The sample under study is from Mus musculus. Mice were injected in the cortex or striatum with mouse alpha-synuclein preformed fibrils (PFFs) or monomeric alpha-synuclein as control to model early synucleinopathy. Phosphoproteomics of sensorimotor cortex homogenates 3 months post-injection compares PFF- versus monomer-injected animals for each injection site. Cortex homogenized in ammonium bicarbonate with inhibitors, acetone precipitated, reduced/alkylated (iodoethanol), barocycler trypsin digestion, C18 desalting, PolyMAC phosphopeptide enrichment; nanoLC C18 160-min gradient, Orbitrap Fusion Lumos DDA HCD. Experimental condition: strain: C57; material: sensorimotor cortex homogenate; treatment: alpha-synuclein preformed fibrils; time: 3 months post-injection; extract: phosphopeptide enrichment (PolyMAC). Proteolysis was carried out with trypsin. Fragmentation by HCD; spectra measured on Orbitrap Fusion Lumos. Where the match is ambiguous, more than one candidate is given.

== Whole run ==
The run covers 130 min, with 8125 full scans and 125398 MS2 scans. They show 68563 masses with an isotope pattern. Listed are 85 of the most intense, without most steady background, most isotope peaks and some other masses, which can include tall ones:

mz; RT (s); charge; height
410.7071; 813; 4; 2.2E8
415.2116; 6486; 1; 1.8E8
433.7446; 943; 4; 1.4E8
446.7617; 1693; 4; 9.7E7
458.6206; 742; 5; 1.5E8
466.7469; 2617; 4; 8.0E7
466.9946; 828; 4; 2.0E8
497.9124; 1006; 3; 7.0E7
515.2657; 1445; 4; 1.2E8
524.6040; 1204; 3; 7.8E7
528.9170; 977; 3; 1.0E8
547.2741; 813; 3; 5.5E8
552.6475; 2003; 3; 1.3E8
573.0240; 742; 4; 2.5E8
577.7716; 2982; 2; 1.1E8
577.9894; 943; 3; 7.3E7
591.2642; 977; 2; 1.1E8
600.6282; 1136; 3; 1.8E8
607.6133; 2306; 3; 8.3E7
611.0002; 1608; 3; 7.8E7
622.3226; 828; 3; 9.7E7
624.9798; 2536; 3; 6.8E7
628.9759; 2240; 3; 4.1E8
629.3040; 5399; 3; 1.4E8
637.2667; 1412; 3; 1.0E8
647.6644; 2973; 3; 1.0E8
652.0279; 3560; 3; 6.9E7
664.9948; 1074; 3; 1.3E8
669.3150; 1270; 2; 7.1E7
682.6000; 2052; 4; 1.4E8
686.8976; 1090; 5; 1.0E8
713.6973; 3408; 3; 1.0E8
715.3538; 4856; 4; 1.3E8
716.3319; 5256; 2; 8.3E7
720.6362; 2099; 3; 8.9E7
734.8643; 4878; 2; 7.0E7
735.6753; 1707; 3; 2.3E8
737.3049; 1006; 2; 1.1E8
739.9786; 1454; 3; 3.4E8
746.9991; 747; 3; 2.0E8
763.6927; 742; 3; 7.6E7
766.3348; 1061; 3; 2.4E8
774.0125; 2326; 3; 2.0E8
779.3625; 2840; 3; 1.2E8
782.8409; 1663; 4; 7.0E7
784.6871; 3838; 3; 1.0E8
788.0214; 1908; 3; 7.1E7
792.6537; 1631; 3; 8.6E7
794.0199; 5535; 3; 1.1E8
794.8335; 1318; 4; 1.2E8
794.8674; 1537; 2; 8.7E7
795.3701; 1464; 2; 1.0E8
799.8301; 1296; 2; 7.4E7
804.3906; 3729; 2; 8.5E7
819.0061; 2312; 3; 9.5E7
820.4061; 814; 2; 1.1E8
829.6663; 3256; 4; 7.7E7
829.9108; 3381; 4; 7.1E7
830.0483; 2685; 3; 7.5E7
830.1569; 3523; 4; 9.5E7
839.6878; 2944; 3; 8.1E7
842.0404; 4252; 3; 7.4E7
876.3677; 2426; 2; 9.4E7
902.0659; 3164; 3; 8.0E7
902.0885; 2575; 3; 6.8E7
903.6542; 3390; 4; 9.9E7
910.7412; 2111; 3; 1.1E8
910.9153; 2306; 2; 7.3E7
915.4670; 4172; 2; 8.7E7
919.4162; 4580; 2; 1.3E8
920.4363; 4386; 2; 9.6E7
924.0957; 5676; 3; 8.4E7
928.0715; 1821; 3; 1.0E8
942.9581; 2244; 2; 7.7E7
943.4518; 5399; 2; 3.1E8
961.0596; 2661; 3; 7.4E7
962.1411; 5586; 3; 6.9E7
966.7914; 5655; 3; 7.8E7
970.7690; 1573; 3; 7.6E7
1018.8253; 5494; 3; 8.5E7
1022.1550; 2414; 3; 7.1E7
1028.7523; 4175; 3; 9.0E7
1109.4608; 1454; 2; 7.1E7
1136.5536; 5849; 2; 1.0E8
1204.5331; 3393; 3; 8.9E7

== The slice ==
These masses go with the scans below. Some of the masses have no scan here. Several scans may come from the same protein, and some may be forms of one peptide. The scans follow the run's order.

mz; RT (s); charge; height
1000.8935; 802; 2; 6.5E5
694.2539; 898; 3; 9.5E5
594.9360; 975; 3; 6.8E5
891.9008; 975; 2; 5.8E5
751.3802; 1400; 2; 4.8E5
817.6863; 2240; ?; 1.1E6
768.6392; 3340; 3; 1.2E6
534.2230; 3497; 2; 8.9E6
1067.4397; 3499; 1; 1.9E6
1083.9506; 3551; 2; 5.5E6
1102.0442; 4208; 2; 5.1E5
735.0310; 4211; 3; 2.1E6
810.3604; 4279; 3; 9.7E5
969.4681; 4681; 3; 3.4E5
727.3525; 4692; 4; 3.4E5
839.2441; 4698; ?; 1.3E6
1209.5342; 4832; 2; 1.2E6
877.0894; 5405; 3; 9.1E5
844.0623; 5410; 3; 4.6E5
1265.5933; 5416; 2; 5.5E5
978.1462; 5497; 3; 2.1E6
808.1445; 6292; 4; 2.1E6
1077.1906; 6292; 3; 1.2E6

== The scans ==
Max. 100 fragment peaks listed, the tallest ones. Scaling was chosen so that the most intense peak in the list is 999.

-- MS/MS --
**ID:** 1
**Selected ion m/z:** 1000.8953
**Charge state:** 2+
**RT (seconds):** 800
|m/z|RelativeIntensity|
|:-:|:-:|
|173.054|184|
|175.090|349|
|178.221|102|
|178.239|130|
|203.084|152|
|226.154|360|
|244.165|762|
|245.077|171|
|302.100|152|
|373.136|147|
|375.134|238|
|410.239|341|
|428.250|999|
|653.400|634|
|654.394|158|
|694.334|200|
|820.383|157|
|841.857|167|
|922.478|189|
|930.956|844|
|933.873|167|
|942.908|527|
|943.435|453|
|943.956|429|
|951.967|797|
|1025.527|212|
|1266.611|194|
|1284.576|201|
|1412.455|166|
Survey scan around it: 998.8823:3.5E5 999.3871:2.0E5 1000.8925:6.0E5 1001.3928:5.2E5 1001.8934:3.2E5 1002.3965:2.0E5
Fragment annotation: 244.165 y2, 428.250 y4, 653.400 y6, 820.383 y7, 203.084 b2, 375.134 b4, 226.154 y2-H2O, 410.239 y4-H2O, 1025.527 y10-H3PO4, 175.090 a2, 173.054 GD internal, 245.077 DE internal, 302.100 GDE internal
Candidate sequences:
1. AMGDEDSGDSDTS[Phospho]PKPSPK 65%
2. AMGDEDSGDS[Phospho]DTSPKPSPK 15%
3. AMGDEDSGDSDT[Phospho]SPKPSPK 5%
The site of the modification is ambiguous.
From: Disks large-associated protein 1 (Dlgap1, Q9D415)

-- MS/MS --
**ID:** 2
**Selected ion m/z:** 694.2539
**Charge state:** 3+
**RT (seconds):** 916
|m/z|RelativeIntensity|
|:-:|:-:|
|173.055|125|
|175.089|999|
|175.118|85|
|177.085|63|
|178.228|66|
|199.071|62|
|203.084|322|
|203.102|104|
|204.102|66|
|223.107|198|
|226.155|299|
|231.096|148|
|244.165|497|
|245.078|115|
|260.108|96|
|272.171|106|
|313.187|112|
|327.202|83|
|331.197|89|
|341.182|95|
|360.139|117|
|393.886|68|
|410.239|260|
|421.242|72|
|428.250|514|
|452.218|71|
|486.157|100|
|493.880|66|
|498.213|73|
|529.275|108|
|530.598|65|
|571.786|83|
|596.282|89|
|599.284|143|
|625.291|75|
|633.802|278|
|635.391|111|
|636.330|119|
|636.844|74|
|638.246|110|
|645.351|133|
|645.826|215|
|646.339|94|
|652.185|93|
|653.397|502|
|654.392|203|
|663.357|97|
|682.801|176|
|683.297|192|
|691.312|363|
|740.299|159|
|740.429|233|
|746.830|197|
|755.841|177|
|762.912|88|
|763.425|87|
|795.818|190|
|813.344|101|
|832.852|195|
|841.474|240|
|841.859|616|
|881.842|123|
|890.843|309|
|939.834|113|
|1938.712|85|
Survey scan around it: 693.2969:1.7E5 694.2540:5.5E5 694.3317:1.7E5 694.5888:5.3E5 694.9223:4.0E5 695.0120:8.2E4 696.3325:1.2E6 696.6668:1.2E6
Fragment annotation: 244.165 y2, 331.197 y3, 428.250 y4, 653.397 y6, 327.202 y6^2, 740.429 y7, 841.474 y8, 421.242 y8^2, 939.834 y17^2, 203.084 b2, 260.108 b3, 226.155 y2-H2O, 313.187 y3-H2O, 410.239 y4-H2O, 635.391 y6-H2O, 599.284 y12-H3PO4^2, 740.299 y14-H3PO4^2, 890.843 y17-H3PO4^2, 175.089 a2, 173.055 GD internal, 245.078 DE internal
Candidate sequences:
1. AMGDEDS[Phospho]GDS[Phospho]DTSPKPSPK 99%
From: Disks large-associated protein 1 (Dlgap1, Q9D415)

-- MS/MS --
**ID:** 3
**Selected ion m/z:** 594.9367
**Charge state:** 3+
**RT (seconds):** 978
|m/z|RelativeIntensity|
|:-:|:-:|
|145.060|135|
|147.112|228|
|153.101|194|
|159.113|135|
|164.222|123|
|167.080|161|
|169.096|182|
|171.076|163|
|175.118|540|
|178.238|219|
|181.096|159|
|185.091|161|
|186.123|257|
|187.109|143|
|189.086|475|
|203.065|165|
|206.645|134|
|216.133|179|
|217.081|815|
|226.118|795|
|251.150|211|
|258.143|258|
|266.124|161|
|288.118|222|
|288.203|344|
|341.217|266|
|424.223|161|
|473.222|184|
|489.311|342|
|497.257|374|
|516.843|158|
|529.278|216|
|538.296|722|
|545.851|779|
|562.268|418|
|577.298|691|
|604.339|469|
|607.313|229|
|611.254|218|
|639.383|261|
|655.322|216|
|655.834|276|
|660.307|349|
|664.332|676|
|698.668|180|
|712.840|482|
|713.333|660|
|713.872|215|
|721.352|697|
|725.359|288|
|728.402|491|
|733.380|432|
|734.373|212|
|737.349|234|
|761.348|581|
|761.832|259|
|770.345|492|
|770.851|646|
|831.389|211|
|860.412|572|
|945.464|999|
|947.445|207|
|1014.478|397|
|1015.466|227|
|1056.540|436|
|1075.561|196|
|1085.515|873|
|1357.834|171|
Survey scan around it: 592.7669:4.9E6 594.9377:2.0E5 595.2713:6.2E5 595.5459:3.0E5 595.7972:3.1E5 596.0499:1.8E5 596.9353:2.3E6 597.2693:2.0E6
Fragment annotation: 175.118 y1, 288.203 y2, 604.339 y5, 733.380 y6, 945.464 y8, 713.333 y13^2, 770.345 y14^2, 145.060 b2, 186.123 y3-H2O^2, 831.389 y7-NH3, 1014.478 y9-H3PO4, 1085.515 y10-H3PO4, 607.313 y11-H3PO4^2, 664.332 y13-H3PO4^2, 721.352 y14-H3PO4^2, 761.348 y14-H2O^2, 761.832 y14-NH3^2, 226.118 b3-H2O, 216.133 a3, 770.851 y14^2 iso1
Candidate sequences:
1. GSVNGGKAS[Phospho]PDESQTLR 99%
From: Disks large-associated protein 1 (Dlgap1, Q9D415)

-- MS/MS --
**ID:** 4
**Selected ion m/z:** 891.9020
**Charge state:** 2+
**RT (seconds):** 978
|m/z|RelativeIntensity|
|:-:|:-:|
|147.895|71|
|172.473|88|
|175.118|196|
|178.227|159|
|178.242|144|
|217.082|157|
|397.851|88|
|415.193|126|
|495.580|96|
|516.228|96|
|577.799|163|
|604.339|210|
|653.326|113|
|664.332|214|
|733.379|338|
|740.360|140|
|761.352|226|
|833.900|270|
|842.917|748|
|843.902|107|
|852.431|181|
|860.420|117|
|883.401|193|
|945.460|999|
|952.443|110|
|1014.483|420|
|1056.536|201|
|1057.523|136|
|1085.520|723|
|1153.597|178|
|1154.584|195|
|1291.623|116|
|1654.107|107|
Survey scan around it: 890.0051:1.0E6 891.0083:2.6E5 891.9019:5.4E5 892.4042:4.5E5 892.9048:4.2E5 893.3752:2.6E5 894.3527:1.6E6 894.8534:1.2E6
Same neutral mass as scan 3, at another charge and at about the same time. Shared peaks include that scan's y1, y5, y6 and y8.
Fragment annotation: 175.118 y1, 604.339 y5, 733.379 y6, 945.460 y8, 415.193 b5, 1014.483 y9-H3PO4, 1085.520 y10-H3PO4, 664.332 y13-H3PO4^2, 740.360 b9-H3PO4, 952.443 b11-H3PO4, 842.917 precursor-H3PO4^2, 217.082 ES internal
Candidate sequences:
1. GSVNGGKAS[Phospho]PDESQTLR 99%
From: Disks large-associated protein 1 (Dlgap1, Q9D415)

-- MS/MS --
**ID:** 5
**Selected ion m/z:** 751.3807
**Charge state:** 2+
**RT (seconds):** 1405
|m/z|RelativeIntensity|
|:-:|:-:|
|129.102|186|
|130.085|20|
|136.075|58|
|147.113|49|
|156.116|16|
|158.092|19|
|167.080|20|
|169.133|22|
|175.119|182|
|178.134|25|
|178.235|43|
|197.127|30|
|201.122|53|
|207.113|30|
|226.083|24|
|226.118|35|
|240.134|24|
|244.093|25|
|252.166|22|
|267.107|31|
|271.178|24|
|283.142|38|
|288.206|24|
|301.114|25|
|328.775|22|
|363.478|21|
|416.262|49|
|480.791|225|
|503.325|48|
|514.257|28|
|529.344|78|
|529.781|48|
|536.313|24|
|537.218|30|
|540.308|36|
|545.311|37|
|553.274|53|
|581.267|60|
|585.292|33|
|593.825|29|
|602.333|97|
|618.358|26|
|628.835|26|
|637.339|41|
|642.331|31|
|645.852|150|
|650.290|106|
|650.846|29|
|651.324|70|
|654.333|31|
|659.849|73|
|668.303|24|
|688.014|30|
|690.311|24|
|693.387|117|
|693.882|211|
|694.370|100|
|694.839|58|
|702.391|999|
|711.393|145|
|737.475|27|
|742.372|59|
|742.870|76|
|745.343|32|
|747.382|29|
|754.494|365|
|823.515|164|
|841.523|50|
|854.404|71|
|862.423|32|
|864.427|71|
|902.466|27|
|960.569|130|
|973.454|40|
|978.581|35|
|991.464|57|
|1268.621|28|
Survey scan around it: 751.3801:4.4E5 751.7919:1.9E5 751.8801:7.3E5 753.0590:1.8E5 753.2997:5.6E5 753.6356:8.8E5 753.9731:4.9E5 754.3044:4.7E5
Fragment annotation: 175.119 y1, 288.206 y2, 416.262 y3, 529.344 y4, 754.494 y6, 529.781 y8^2, 651.324 y10^2, 694.839 y11^2, 201.122 b2, 581.267 b5, 158.092 y1-NH3, 271.178 y2-NH3, 737.475 y6-NH3, 823.515 y7-H3PO4, 960.569 y8-H3PO4, 480.791 y8-H3PO4^2, 545.311 y9-H3PO4^2, 585.292 y9-H2O^2, 602.333 y10-H3PO4^2, 645.852 y11-H3PO4^2, 650.290 b6-H3PO4, 553.274 a5, 702.391 precursor-H3PO4^2, 742.372 precursor-H2O^2, 742.870 precursor-NH3^2, 226.083 NE-H2O internal, 244.093 NE internal, 267.107 EH internal
Candidate sequences:
1. ISNEHS[Phospho]PKLQIR 99%
From: Disks large-associated protein 1 (Dlgap1, Q9D415)

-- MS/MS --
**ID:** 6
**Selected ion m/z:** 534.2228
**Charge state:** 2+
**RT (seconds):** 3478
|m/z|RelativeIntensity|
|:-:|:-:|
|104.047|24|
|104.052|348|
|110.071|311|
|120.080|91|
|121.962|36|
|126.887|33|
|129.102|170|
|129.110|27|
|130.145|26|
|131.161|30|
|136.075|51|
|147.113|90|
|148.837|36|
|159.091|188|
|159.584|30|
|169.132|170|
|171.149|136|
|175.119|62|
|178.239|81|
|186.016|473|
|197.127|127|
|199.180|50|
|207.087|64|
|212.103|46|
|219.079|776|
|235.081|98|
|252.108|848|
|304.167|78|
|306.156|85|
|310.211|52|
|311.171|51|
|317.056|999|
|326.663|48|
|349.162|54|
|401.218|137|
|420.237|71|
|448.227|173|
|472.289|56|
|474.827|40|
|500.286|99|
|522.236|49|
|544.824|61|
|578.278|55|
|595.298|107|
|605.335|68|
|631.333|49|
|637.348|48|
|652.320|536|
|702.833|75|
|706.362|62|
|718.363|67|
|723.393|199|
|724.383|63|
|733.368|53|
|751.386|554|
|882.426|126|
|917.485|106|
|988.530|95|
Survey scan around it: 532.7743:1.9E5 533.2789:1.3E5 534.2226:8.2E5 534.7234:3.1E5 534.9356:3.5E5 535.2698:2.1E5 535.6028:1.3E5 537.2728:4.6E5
Fragment annotation: 186.016 y1, 317.056 y2, 252.108 b2, 349.162 b3, 448.227 b4, 595.298 b5, 652.320 b6, 326.663 b6^2, 751.386 b7, 882.426 b8, 219.079 y2-H3PO4, 522.236 y5-H3PO4, 718.363 y7-H3PO4, 235.081 b2-NH3, 420.237 a4, 723.393 a7, 169.132 PV-CO internal, 197.127 PV internal, 212.103 NP internal, 304.167 VFG internal, 311.171 NPV internal, 401.218 PVFG internal, 500.286 PVFGV internal, 104.052 immonium M, 110.071 immonium H, 120.080 immonium F
Candidate sequences:
1. HNPVFGVMS[Phospho] 99%
From: Actin-related protein 3 (Actr3, Q99JY9) (or a close relative)

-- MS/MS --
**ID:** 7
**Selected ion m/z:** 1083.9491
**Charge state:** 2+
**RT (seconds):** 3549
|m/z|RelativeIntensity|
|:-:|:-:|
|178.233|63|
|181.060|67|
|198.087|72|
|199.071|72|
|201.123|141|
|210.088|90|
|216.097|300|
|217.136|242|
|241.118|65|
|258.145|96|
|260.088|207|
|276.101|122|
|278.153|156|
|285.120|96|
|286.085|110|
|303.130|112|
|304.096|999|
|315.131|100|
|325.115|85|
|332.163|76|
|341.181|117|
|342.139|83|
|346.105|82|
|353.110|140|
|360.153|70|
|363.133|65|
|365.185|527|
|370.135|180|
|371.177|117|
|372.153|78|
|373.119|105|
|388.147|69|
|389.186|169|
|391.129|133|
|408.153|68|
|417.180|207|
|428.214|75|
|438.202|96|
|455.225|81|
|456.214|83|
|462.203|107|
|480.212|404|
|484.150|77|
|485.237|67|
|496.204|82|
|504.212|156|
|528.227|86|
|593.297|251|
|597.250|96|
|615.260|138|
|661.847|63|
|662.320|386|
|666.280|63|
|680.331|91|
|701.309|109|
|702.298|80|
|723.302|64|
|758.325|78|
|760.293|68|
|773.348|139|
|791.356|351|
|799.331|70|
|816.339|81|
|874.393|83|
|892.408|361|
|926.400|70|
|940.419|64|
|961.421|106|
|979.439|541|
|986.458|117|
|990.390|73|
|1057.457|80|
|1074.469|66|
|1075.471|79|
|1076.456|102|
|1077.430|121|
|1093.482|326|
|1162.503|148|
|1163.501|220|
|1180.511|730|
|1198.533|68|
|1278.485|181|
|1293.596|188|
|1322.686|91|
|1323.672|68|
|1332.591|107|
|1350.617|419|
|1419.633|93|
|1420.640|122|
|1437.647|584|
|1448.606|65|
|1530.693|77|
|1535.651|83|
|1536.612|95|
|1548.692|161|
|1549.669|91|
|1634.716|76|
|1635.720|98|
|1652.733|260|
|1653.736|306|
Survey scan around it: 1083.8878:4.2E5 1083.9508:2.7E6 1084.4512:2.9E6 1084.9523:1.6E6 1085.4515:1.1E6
Fragment annotation: 278.153 y2, 365.185 y3, 480.212 y4, 593.297 y5, 760.293 y6, 990.390 y8, 1278.485 y11, 1448.606 y13, 304.096 b3, 417.180 b4, 504.212 b5, 462.203 y4-H2O, 662.320 y6-H3PO4, 791.356 y7-H3PO4, 892.408 y8-H3PO4, 979.439 y9-H3PO4, 1093.482 y10-H3PO4, 1180.511 y11-H3PO4, 1293.596 y12-H3PO4, 1350.617 y13-H3PO4, 1437.647 y14-H3PO4, 1652.733 y16-H3PO4, 286.085 b3-H2O, 276.101 a3, 389.186 a4, 198.087 SQ-H2O internal, 201.123 IS internal, 216.097 SQ internal, 258.145 SGL internal, 285.120 SQS-H2O internal, 303.130 SQS internal, 332.163 MIS internal, 360.153 SQSG internal, 1653.736 y16-H3PO4 iso1
Candidate sequences:
1. GDMISQSGLSNSTES[Phospho]LDSMK 98%
From: Disks large-associated protein 1 (Dlgap1, Q9D415)

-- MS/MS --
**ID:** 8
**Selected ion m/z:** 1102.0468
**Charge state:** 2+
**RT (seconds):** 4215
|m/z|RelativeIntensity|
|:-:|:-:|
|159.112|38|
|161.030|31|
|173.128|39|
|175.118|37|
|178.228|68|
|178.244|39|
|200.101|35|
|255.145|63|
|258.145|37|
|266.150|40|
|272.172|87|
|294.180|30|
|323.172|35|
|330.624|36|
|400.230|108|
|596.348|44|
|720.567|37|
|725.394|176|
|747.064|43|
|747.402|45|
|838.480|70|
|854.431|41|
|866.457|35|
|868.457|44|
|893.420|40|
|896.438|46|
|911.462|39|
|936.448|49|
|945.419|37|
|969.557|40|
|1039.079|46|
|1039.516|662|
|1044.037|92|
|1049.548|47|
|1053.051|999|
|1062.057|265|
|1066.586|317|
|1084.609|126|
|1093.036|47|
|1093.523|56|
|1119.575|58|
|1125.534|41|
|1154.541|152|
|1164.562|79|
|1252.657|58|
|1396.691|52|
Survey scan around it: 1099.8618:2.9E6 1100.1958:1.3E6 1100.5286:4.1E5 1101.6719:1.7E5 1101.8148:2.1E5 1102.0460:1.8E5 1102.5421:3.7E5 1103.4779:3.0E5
Fragment annotation: 175.118 y1, 272.172 y2, 400.230 y4, 725.394 y7, 854.431 y8, 911.462 y9, 1039.516 y11, 1154.541 y12, 936.448 b8, 1049.548 b9, 1164.562 b10, 255.145 y2-NH3, 896.438 y18-H2O^2, 596.348 b6-H3PO4, 838.480 b8-H3PO4, 1066.586 b10-H3PO4, 893.420 b17-H2O^2, 1053.051 precursor-H3PO4^2, 1093.036 precursor-H2O^2, 1093.523 precursor-NH3^2
Candidate sequences:
1. S[Phospho]LLGRSLELN[Deamidated]GAGEPVEGAPR 90%
From: Striatin-4 (Strn4, P58404)

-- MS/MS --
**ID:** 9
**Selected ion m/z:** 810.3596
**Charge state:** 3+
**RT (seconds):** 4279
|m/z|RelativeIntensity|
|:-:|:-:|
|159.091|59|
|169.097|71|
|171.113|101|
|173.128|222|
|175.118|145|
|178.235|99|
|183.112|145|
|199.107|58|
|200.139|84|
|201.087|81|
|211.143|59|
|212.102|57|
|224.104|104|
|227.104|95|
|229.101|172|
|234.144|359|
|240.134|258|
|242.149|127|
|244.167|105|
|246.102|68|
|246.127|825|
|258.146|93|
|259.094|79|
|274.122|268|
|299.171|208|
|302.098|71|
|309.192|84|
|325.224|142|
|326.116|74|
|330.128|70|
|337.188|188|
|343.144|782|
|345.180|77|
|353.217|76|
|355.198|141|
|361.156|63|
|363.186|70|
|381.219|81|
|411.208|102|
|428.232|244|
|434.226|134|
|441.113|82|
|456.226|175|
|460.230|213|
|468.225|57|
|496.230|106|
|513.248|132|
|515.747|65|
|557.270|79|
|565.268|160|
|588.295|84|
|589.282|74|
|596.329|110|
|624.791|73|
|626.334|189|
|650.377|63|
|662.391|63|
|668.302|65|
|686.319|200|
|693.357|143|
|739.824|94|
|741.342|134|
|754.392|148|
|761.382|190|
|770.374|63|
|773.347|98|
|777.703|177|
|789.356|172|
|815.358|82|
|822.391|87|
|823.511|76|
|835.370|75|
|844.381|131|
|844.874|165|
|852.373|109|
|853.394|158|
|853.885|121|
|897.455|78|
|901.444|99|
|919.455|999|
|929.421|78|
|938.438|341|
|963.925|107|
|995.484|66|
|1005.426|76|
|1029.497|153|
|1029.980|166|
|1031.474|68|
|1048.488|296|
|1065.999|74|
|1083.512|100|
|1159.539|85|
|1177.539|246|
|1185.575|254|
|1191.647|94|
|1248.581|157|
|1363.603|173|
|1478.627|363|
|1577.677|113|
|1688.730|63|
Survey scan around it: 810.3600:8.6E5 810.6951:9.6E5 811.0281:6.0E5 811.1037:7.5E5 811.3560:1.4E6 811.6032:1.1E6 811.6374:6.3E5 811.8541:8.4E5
Fragment annotation: 234.144 y2, 363.186 y3, 434.226 y4, 565.268 y5, 693.357 y6, 822.391 y7, 919.455 y8, 460.230 y8^2, 1048.488 y9, 1177.539 y10, 589.282 y10^2, 1248.581 y11, 624.791 y11^2, 1363.603 y12, 1478.627 y13, 739.824 y13^2, 1577.677 y14, 789.356 y14^2, 853.394 y15^2, 938.438 y17^2, 274.122 b2, 441.113 b3, 852.373 b7, 345.180 y3-H2O, 901.444 y8-H2O, 1031.474 y9-NH3, 515.747 y9-H2O^2, 1159.539 y10-H2O, 1688.730 y15-NH3, 844.381 y15-H2O^2, 844.874 y15-NH3^2, 929.421 y17-H2O^2, 1029.497 y19-H3PO4^2, 343.144 b3-H3PO4, 456.226 b4-H3PO4, 513.248 b5-H3PO4, 626.334 b6-H3PO4, 754.392 b7-H3PO4, 1083.512 b10-H3PO4, 246.127 a2, 777.703 precursor-H3PO4^3, 171.113 IG internal, 199.107 EP-CO internal, 201.087 AE internal, 227.104 EP internal, 240.134 EK-H2O internal, 242.149 IQ internal, 258.146 EK internal, 259.094 EE internal, 299.171 GIQ internal, 302.098 DDA internal, 330.128 VDD internal, 337.188 PEK-H2O internal, 355.198 PEK internal, 686.319 PEKMAE internal
Candidate sequences:
1. C[Carbamidomethyl]LS[Phospho]IGIQVDDAEEPEKMAESK 99%
From: Disks large-associated protein 1 (Dlgap1, Q9D415)

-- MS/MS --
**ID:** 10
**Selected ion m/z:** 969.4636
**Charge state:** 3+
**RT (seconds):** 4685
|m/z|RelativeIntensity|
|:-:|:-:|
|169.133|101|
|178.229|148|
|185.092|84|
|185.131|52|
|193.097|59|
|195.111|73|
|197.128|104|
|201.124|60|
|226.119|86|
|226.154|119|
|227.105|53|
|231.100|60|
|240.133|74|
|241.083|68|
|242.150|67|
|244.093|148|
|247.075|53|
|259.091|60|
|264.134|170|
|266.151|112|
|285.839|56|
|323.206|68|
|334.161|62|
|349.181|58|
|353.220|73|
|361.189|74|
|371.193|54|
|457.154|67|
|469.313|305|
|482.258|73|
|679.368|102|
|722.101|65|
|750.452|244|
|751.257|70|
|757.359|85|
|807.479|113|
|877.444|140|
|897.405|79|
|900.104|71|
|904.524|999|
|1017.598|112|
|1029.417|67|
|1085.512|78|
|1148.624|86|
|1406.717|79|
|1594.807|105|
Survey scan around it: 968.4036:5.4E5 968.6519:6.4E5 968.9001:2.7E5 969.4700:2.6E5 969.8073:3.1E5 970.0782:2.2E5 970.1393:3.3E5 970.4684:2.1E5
Fragment annotation: 469.313 y4, 750.452 y7, 807.479 y8, 904.524 y9, 1017.598 y10, 1406.717 y13, 1594.807 y15, 244.093 b2, 1029.417 b8, 751.257 b6-H2O, 169.133 PV-CO internal, 185.092 SP internal, 195.111 PP internal, 197.128 PV internal, 226.154 PK internal, 241.083 EE-H2O internal, 259.091 EE internal, 323.206 PPK internal, 371.193 SPVS internal
Candidate sequences:
1. NES[Phospho]KETLFSPVSTEEMLPGPPSPPKK 40%
2. NESKETLFS[Phospho]PVSTEEMLPGPPSPPKK 30%
3. NESKET[Phospho]LFSPVSTEEMLPGPPSPPKK 15%
The site of the modification is ambiguous.
From: Solute carrier family 15 member 2 (Slc15a2, Q9ES07)

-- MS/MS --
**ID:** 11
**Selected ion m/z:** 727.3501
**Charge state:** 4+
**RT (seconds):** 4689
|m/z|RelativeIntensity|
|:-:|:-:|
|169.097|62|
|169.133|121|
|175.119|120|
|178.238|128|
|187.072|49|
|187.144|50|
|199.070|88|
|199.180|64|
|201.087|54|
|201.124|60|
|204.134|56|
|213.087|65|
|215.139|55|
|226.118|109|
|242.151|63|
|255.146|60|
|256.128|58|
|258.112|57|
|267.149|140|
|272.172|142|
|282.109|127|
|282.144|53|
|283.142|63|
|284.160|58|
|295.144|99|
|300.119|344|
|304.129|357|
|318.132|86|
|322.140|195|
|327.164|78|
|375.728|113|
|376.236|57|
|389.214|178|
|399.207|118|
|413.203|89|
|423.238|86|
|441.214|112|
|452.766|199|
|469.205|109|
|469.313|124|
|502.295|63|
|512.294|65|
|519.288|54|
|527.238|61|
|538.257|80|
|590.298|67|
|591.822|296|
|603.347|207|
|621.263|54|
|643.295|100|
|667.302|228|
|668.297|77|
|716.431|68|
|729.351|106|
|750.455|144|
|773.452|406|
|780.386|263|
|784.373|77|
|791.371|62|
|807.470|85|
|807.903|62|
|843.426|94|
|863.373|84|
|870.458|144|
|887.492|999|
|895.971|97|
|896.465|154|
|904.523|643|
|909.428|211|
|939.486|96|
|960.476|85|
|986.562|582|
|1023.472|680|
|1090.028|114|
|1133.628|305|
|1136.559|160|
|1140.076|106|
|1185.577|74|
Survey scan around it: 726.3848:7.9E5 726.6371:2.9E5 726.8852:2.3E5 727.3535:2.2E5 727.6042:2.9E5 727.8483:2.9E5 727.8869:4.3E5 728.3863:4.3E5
Fragment annotation: 469.313 y4, 750.455 y7, 375.728 y7^2, 807.470 y8, 904.523 y9, 452.766 y9^2, 895.971 y17^2, 939.486 y18^2, 887.492 y9-NH3, 282.144 PPS internal, 284.160 SPV internal, 300.119 STE-H2O internal, 318.132 STE internal, 399.207 MLPG internal, 643.295 PVSTEE internal, 896.465 y17^2 iso1
Candidate sequences:
1. NES[Phospho]KETLFSPVSTEEMLPGPPSPPKK 45%
2. NESKET[Phospho]LFSPVSTEEMLPGPPSPPKK 35%
3. NESKETLFS[Phospho]PVSTEEMLPGPPSPPKK 5%
The site of the modification is ambiguous.
From: Solute carrier family 15 member 2 (Slc15a2, Q9ES07)
Likely interfering peptide: SSFFVNGLTLGGQK, charge 2, m/z 727.89; its peaks: 322.140 b3, 389.214 y4, 469.205 b4, 502.295 y5, 603.347 y6, 716.431 y7, 773.452 y8, 986.562 y10, 1133.628 y11

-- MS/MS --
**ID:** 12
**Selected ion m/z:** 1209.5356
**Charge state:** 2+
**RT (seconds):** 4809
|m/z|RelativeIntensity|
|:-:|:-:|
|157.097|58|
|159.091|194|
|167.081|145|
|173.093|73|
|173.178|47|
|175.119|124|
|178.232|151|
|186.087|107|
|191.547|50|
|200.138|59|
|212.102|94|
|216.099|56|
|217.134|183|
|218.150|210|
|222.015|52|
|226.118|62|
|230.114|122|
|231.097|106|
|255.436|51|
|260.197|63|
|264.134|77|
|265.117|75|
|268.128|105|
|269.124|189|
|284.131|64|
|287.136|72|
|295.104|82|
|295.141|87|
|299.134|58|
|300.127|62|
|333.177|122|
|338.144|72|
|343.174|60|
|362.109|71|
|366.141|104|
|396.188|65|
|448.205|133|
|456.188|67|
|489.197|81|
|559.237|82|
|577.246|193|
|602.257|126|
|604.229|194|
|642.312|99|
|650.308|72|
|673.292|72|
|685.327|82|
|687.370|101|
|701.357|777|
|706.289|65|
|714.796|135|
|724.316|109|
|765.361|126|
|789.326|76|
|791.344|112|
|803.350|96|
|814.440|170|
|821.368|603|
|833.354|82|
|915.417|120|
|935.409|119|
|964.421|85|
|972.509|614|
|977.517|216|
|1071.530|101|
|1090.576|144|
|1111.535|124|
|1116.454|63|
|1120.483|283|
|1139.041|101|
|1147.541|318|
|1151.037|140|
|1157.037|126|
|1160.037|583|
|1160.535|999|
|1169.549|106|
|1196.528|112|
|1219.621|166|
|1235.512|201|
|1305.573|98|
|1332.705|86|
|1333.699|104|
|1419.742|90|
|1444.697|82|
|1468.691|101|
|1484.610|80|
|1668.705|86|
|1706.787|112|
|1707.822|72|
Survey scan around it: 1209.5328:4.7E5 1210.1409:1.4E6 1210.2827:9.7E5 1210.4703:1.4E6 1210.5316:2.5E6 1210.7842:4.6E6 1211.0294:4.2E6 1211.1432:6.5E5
Fragment annotation: 175.119 y1, 701.357 y6, 814.440 y7, 977.517 y8, 1090.576 y9, 1219.621 y10, 1332.705 y11, 1419.742 y12, 1160.037 precursor-H3PO4^2, 1160.535 precursor-H3PO4^2 iso1, 1333.699 y11 iso1
Candidate sequences:
1. QNSAT[Phospho]ESAESIEIYIPEAQTR selected as M+1 20%
2. QNS[Phospho]ATESAESIEIYIPEAQTR selected as M+1 20%
3. QN[Deamidated]SATESAES[Phospho]IEIYIPEAQTR 15%
4. Q[Deamidated]NSATESAES[Phospho]IEIYIPEAQTR 15%
From: Disks large-associated protein 1 (Dlgap1, Q9D415), if the peptide is right

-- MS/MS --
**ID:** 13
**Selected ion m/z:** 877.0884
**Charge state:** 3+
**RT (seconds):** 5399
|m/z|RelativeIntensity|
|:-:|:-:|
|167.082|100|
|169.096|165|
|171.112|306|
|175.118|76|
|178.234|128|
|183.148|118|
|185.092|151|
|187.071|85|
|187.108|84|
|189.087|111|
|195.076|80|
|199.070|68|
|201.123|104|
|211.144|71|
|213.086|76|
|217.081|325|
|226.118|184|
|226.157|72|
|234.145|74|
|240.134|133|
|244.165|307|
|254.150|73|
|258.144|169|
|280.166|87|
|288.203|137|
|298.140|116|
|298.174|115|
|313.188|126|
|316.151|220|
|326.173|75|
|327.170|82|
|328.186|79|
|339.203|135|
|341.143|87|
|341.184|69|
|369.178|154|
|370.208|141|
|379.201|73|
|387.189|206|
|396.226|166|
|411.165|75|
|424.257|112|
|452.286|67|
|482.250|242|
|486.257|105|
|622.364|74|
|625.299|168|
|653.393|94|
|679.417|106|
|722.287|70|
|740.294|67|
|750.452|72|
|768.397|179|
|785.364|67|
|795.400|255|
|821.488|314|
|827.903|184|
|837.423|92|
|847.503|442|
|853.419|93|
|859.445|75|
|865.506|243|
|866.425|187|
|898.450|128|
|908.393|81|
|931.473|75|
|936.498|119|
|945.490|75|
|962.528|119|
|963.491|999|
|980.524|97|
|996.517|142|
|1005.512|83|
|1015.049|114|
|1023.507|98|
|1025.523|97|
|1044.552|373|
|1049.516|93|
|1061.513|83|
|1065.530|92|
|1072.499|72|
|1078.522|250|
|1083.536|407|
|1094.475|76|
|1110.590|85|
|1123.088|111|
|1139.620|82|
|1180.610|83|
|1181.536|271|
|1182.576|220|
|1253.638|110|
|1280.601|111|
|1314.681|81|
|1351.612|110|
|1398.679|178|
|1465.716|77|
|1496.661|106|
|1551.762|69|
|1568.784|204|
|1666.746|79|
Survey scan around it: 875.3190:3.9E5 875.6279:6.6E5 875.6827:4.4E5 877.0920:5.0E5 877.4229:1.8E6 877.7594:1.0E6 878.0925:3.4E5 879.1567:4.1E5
Fragment annotation: 244.165 y2, 411.165 y3, 625.299 y5, 795.400 y7, 866.425 y8, 963.491 y9, 482.250 y9^2, 1078.522 y10, 1072.499 y19^2, 171.112 b2, 258.144 b3, 387.189 b4, 486.257 b5, 1351.612 b12, 1551.762 b14, 1666.746 b15, 226.157 y2-H2O, 313.188 y3-H3PO4, 865.506 y9-H3PO4, 945.490 y9-H2O, 980.524 y10-H3PO4, 1023.507 y19-H3PO4^2, 240.134 b3-H2O, 369.178 b4-H2O, 1025.523 b10-H3PO4, 1253.638 b12-H3PO4, 1568.784 b15-H3PO4, 226.118 PAG internal, 298.140 VSE-H2O internal, 316.151 VSE internal, 326.173 LDP internal, 339.203 PAGL internal, 341.143 DPAG internal, 452.286 PAGLL internal
Candidate sequences:
1. AVSEVSINRS[Phospho]LDSLDPAGLLTS[Phospho]PK 55%
2. AVSEVS[Phospho]INRSLDSLDPAGLLTS[Phospho]PK 30%
3. AVSEVSINRSLDS[Phospho]LDPAGLLTS[Phospho]PK 10%
The site of the modification is ambiguous.
From: Disks large-associated protein 1 (Dlgap1, Q9D415)

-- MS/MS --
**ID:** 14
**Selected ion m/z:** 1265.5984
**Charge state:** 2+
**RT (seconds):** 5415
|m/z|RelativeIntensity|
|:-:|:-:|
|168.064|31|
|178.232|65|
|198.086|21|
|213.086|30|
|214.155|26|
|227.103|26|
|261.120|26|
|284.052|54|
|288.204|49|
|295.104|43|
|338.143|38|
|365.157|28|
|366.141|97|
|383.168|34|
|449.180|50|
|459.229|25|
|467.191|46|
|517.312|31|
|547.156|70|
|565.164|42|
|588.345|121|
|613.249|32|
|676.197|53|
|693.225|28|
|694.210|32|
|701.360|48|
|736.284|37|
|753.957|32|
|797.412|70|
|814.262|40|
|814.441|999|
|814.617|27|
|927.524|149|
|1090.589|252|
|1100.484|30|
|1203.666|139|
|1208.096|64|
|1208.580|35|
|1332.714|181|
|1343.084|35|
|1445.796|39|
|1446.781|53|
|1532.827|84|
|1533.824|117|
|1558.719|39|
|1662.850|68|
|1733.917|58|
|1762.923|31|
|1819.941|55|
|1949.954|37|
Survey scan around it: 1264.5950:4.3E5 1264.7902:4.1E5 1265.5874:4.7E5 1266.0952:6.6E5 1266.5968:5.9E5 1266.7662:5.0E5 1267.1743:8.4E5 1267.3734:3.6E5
Fragment annotation: 288.204 y2, 517.312 y4, 588.345 y5, 814.441 y7, 927.524 y8, 1090.589 y9, 1203.666 y10, 1332.714 y11, 1445.796 y12, 1532.827 y13, 1819.941 y16, 797.412 y7-NH3, 383.168 b4-H3PO4, 565.164 b5-NH3, 693.225 b6-H2O, 694.210 b6-NH3, 1100.484 b11-H3PO4, 227.103 PE internal, 1533.824 y13 iso1
Candidate sequences:
1. QNS[Phospho]ATESAESIEIYIPEAQTRL 80%
2. QNSAT[Phospho]ESAESIEIYIPEAQTRL 10%
The site of the modification is ambiguous.
From: Disks large-associated protein 1 (Dlgap1, Q9D415)

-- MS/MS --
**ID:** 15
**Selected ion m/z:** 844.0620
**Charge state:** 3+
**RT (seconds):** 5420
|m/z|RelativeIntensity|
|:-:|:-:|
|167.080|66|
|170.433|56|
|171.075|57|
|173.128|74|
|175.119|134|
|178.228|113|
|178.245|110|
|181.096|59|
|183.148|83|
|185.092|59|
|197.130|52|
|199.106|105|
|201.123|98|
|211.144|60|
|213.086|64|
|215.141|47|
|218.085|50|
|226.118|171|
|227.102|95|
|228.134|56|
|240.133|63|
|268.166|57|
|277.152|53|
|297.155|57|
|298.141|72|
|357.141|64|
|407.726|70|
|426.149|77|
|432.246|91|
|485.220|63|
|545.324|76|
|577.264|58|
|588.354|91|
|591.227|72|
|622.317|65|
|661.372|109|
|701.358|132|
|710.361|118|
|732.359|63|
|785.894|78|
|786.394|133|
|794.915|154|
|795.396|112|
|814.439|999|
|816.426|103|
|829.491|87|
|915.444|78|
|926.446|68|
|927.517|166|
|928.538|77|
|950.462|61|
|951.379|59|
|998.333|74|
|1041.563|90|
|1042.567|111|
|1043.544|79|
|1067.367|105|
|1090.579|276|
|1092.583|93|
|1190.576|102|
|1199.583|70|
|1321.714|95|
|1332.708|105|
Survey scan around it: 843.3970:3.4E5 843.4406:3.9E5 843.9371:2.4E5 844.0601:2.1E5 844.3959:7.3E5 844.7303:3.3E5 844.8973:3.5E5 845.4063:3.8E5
Fragment annotation: 588.354 y5, 814.439 y7, 407.726 y7^2, 927.517 y8, 1090.579 y9, 1332.708 y11, 950.462 y16^2, 998.333 b9, 1067.367 b10-H2O, 298.141 PEA internal
Candidate sequences:
1. QNSATES[Phospho]AESIEIYIPEAQTRL 30%
2. QNS[Phospho]ATESAESIEIYIPEAQTRL 30%
3. QNSAT[Phospho]ESAESIEIYIPEAQTRL 20%
4. QNSATESAES[Phospho]IEIYIPEAQTRL 5%
The site of the modification is ambiguous.
From: Disks large-associated protein 1 (Dlgap1, Q9D415)

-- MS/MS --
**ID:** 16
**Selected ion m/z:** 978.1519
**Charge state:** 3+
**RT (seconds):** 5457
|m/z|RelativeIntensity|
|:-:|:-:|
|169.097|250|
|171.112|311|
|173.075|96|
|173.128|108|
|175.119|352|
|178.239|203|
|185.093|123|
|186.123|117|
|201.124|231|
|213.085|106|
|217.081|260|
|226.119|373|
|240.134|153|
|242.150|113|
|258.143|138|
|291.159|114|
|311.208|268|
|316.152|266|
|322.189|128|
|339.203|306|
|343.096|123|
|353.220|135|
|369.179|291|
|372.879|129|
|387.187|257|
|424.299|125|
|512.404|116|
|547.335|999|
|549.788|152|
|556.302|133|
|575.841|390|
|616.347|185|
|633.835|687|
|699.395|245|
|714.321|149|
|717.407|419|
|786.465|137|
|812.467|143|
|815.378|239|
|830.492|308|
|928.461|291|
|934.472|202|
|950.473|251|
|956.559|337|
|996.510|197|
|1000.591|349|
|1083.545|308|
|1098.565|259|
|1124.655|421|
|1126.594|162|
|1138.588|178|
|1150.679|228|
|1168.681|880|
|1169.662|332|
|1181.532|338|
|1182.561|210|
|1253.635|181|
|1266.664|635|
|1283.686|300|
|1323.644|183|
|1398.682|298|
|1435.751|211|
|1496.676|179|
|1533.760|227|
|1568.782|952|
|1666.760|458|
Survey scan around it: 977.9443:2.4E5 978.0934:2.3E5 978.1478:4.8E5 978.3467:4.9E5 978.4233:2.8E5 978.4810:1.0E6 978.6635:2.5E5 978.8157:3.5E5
Fragment annotation: 175.119 y1, 322.189 y2, 547.335 y4, 815.378 y6, 928.461 y7, 1098.565 y9, 549.788 y9^2, 1266.664 y11, 633.835 y11^2, 171.112 b2, 258.143 b3, 387.187 b4, 1666.760 b15, 616.347 y5-H3PO4, 717.407 y6-H3PO4, 830.492 y7-H3PO4, 1000.591 y9-H3PO4, 1168.681 y11-H3PO4, 240.134 b3-H2O, 369.179 b4-H2O, 1253.635 b12-H3PO4, 1568.782 b15-H3PO4, 169.097 PA internal, 173.128 SL-CO internal, 185.093 DP-CO internal, 201.124 SL internal, 213.085 DP internal, 217.081 SE internal, 226.119 PAG internal, 242.150 AGL internal, 316.152 VSE internal, 339.203 PAGL internal
Candidate sequences:
1. AVSEVS[Phospho]INRSLDSLDPAGLLTS[Phospho]PKFR 55%
2. AVSEVSINRS[Phospho]LDSLDPAGLLTS[Phospho]PKFR 25%
The site of the modification is ambiguous.
From: Disks large-associated protein 1 (Dlgap1, Q9D415)

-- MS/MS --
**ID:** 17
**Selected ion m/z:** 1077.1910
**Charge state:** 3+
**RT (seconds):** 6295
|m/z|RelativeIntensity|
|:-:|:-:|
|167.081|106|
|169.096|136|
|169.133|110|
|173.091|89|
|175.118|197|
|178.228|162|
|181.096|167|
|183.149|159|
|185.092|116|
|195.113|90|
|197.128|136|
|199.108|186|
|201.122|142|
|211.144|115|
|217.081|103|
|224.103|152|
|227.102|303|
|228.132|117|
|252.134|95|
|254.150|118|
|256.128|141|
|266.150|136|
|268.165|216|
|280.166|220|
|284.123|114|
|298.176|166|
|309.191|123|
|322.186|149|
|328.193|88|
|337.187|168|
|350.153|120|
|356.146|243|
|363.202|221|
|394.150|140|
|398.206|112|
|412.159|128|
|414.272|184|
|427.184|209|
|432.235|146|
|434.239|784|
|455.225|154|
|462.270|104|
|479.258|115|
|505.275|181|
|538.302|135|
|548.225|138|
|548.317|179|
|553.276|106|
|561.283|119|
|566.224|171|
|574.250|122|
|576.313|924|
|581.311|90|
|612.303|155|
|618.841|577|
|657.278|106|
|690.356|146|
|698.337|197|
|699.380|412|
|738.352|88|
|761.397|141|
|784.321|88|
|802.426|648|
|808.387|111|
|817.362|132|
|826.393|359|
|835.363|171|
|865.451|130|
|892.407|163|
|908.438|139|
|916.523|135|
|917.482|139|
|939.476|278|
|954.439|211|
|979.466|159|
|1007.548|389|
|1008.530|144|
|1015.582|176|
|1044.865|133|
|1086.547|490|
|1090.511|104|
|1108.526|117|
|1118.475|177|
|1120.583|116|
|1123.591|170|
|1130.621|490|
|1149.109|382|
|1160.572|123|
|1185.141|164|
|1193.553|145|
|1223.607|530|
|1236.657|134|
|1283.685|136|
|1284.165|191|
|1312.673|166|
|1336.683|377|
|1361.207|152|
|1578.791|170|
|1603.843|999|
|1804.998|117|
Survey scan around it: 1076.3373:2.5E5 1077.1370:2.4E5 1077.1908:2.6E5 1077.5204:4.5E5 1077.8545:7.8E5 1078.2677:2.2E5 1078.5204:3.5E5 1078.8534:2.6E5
Fragment annotation: 175.118 y1, 432.235 y3, 561.283 y4, 698.337 y5, 826.393 y6, 939.476 y7, 1086.547 y8, 1223.607 y9, 612.303 y9^2, 1336.683 y10, 1603.843 y13, 802.426 y13^2, 1007.548 y17^2, 1120.583 y19^2, 1149.109 y20^2, 1283.685 y23^2, 808.387 y6-H2O, 412.159 b7-H3PO4, 566.224 b9-H3PO4, 835.363 b12-H3PO4, 1118.475 b15-H3PO4, 252.134 PGP internal, 256.128 GPT internal, 268.165 LPG internal, 280.166 PLS-H2O internal, 284.123 GPE internal, 298.176 PLS internal
Candidate sequences:
1. GGGGGGS[Phospho]PGPTAGPEPLSLPGILHFIQHEWAR 90%
From: Striatin-4 (Strn4, P58404)

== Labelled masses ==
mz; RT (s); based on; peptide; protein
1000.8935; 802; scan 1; AMGDEDSGDSDTS[Phospho]PKPSPK (site uncertain); Dlgap1
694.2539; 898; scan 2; AMGDEDS[Phospho]GDS[Phospho]DTSPKPSPK; Dlgap1
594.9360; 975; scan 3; GSVNGGKAS[Phospho]PDESQTLR; Dlgap1
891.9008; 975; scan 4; GSVNGGKAS[Phospho]PDESQTLR; Dlgap1
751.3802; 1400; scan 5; ISNEHS[Phospho]PKLQIR; Dlgap1
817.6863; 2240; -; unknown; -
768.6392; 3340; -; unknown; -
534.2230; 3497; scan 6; HNPVFGVMS[Phospho]; Actr3 (or a close relative)
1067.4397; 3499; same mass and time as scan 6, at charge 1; HNPVFGVMS[Phospho]; Actr3 (or a close relative)
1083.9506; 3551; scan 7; GDMISQSGLSNSTES[Phospho]LDSMK; Dlgap1
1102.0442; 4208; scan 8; S[Phospho]LLGRSLELN[Deamidated]GAGEPVEGAPR; Strn4
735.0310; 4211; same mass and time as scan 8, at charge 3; S[Phospho]LLGRSLELN[Deamidated]GAGEPVEGAPR; Strn4
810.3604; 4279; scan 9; C[Carbamidomethyl]LS[Phospho]IGIQVDDAEEPEKMAESK; Dlgap1
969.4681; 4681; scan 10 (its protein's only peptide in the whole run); NES[Phospho]KETLFSPVSTEEMLPGPPSPPKK (site uncertain); Slc15a2 (rests on one peptide)
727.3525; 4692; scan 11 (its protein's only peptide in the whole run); NES[Phospho]KETLFSPVSTEEMLPGPPSPPKK (site uncertain); Slc15a2 (rests on one peptide)
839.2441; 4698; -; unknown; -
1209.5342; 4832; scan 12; QNSAT[Phospho]ESAESIEIYIPEAQTR selected as M+1 (only a guess); Dlgap1, if the peptide is right
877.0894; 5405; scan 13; AVSEVSINRS[Phospho]LDSLDPAGLLTS[Phospho]PK (site uncertain); Dlgap1
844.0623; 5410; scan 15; QNSATES[Phospho]AESIEIYIPEAQTRL (site uncertain); Dlgap1
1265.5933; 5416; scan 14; QNS[Phospho]ATESAESIEIYIPEAQTRL (site uncertain); Dlgap1
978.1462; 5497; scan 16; AVSEVS[Phospho]INRSLDSLDPAGLLTS[Phospho]PKFR (site uncertain); Dlgap1
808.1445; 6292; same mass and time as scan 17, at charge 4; GGGGGGS[Phospho]PGPTAGPEPLSLPGILHFIQHEWAR; Strn4
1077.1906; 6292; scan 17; GGGGGGS[Phospho]PGPTAGPEPLSLPGILHFIQHEWAR; Strn4

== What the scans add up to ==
- Scans 1, 2, 3, 4, 5, 7, 9, 13, 14, 15 and 16: 8 peptides of Disks large-associated protein 1 (Dlgap1, Q9D415). These scans cover residues 161-177, 356-374, 398-409, 416-441, 594-613, 664-684 and 971-992 of its 992 residues. Scan 12 may belong here too.
- Scans 8 and 17: 2 peptides of Striatin-4 (Strn4, P58404). These scans cover residues 47-78 and 201-221 of its 760 residues.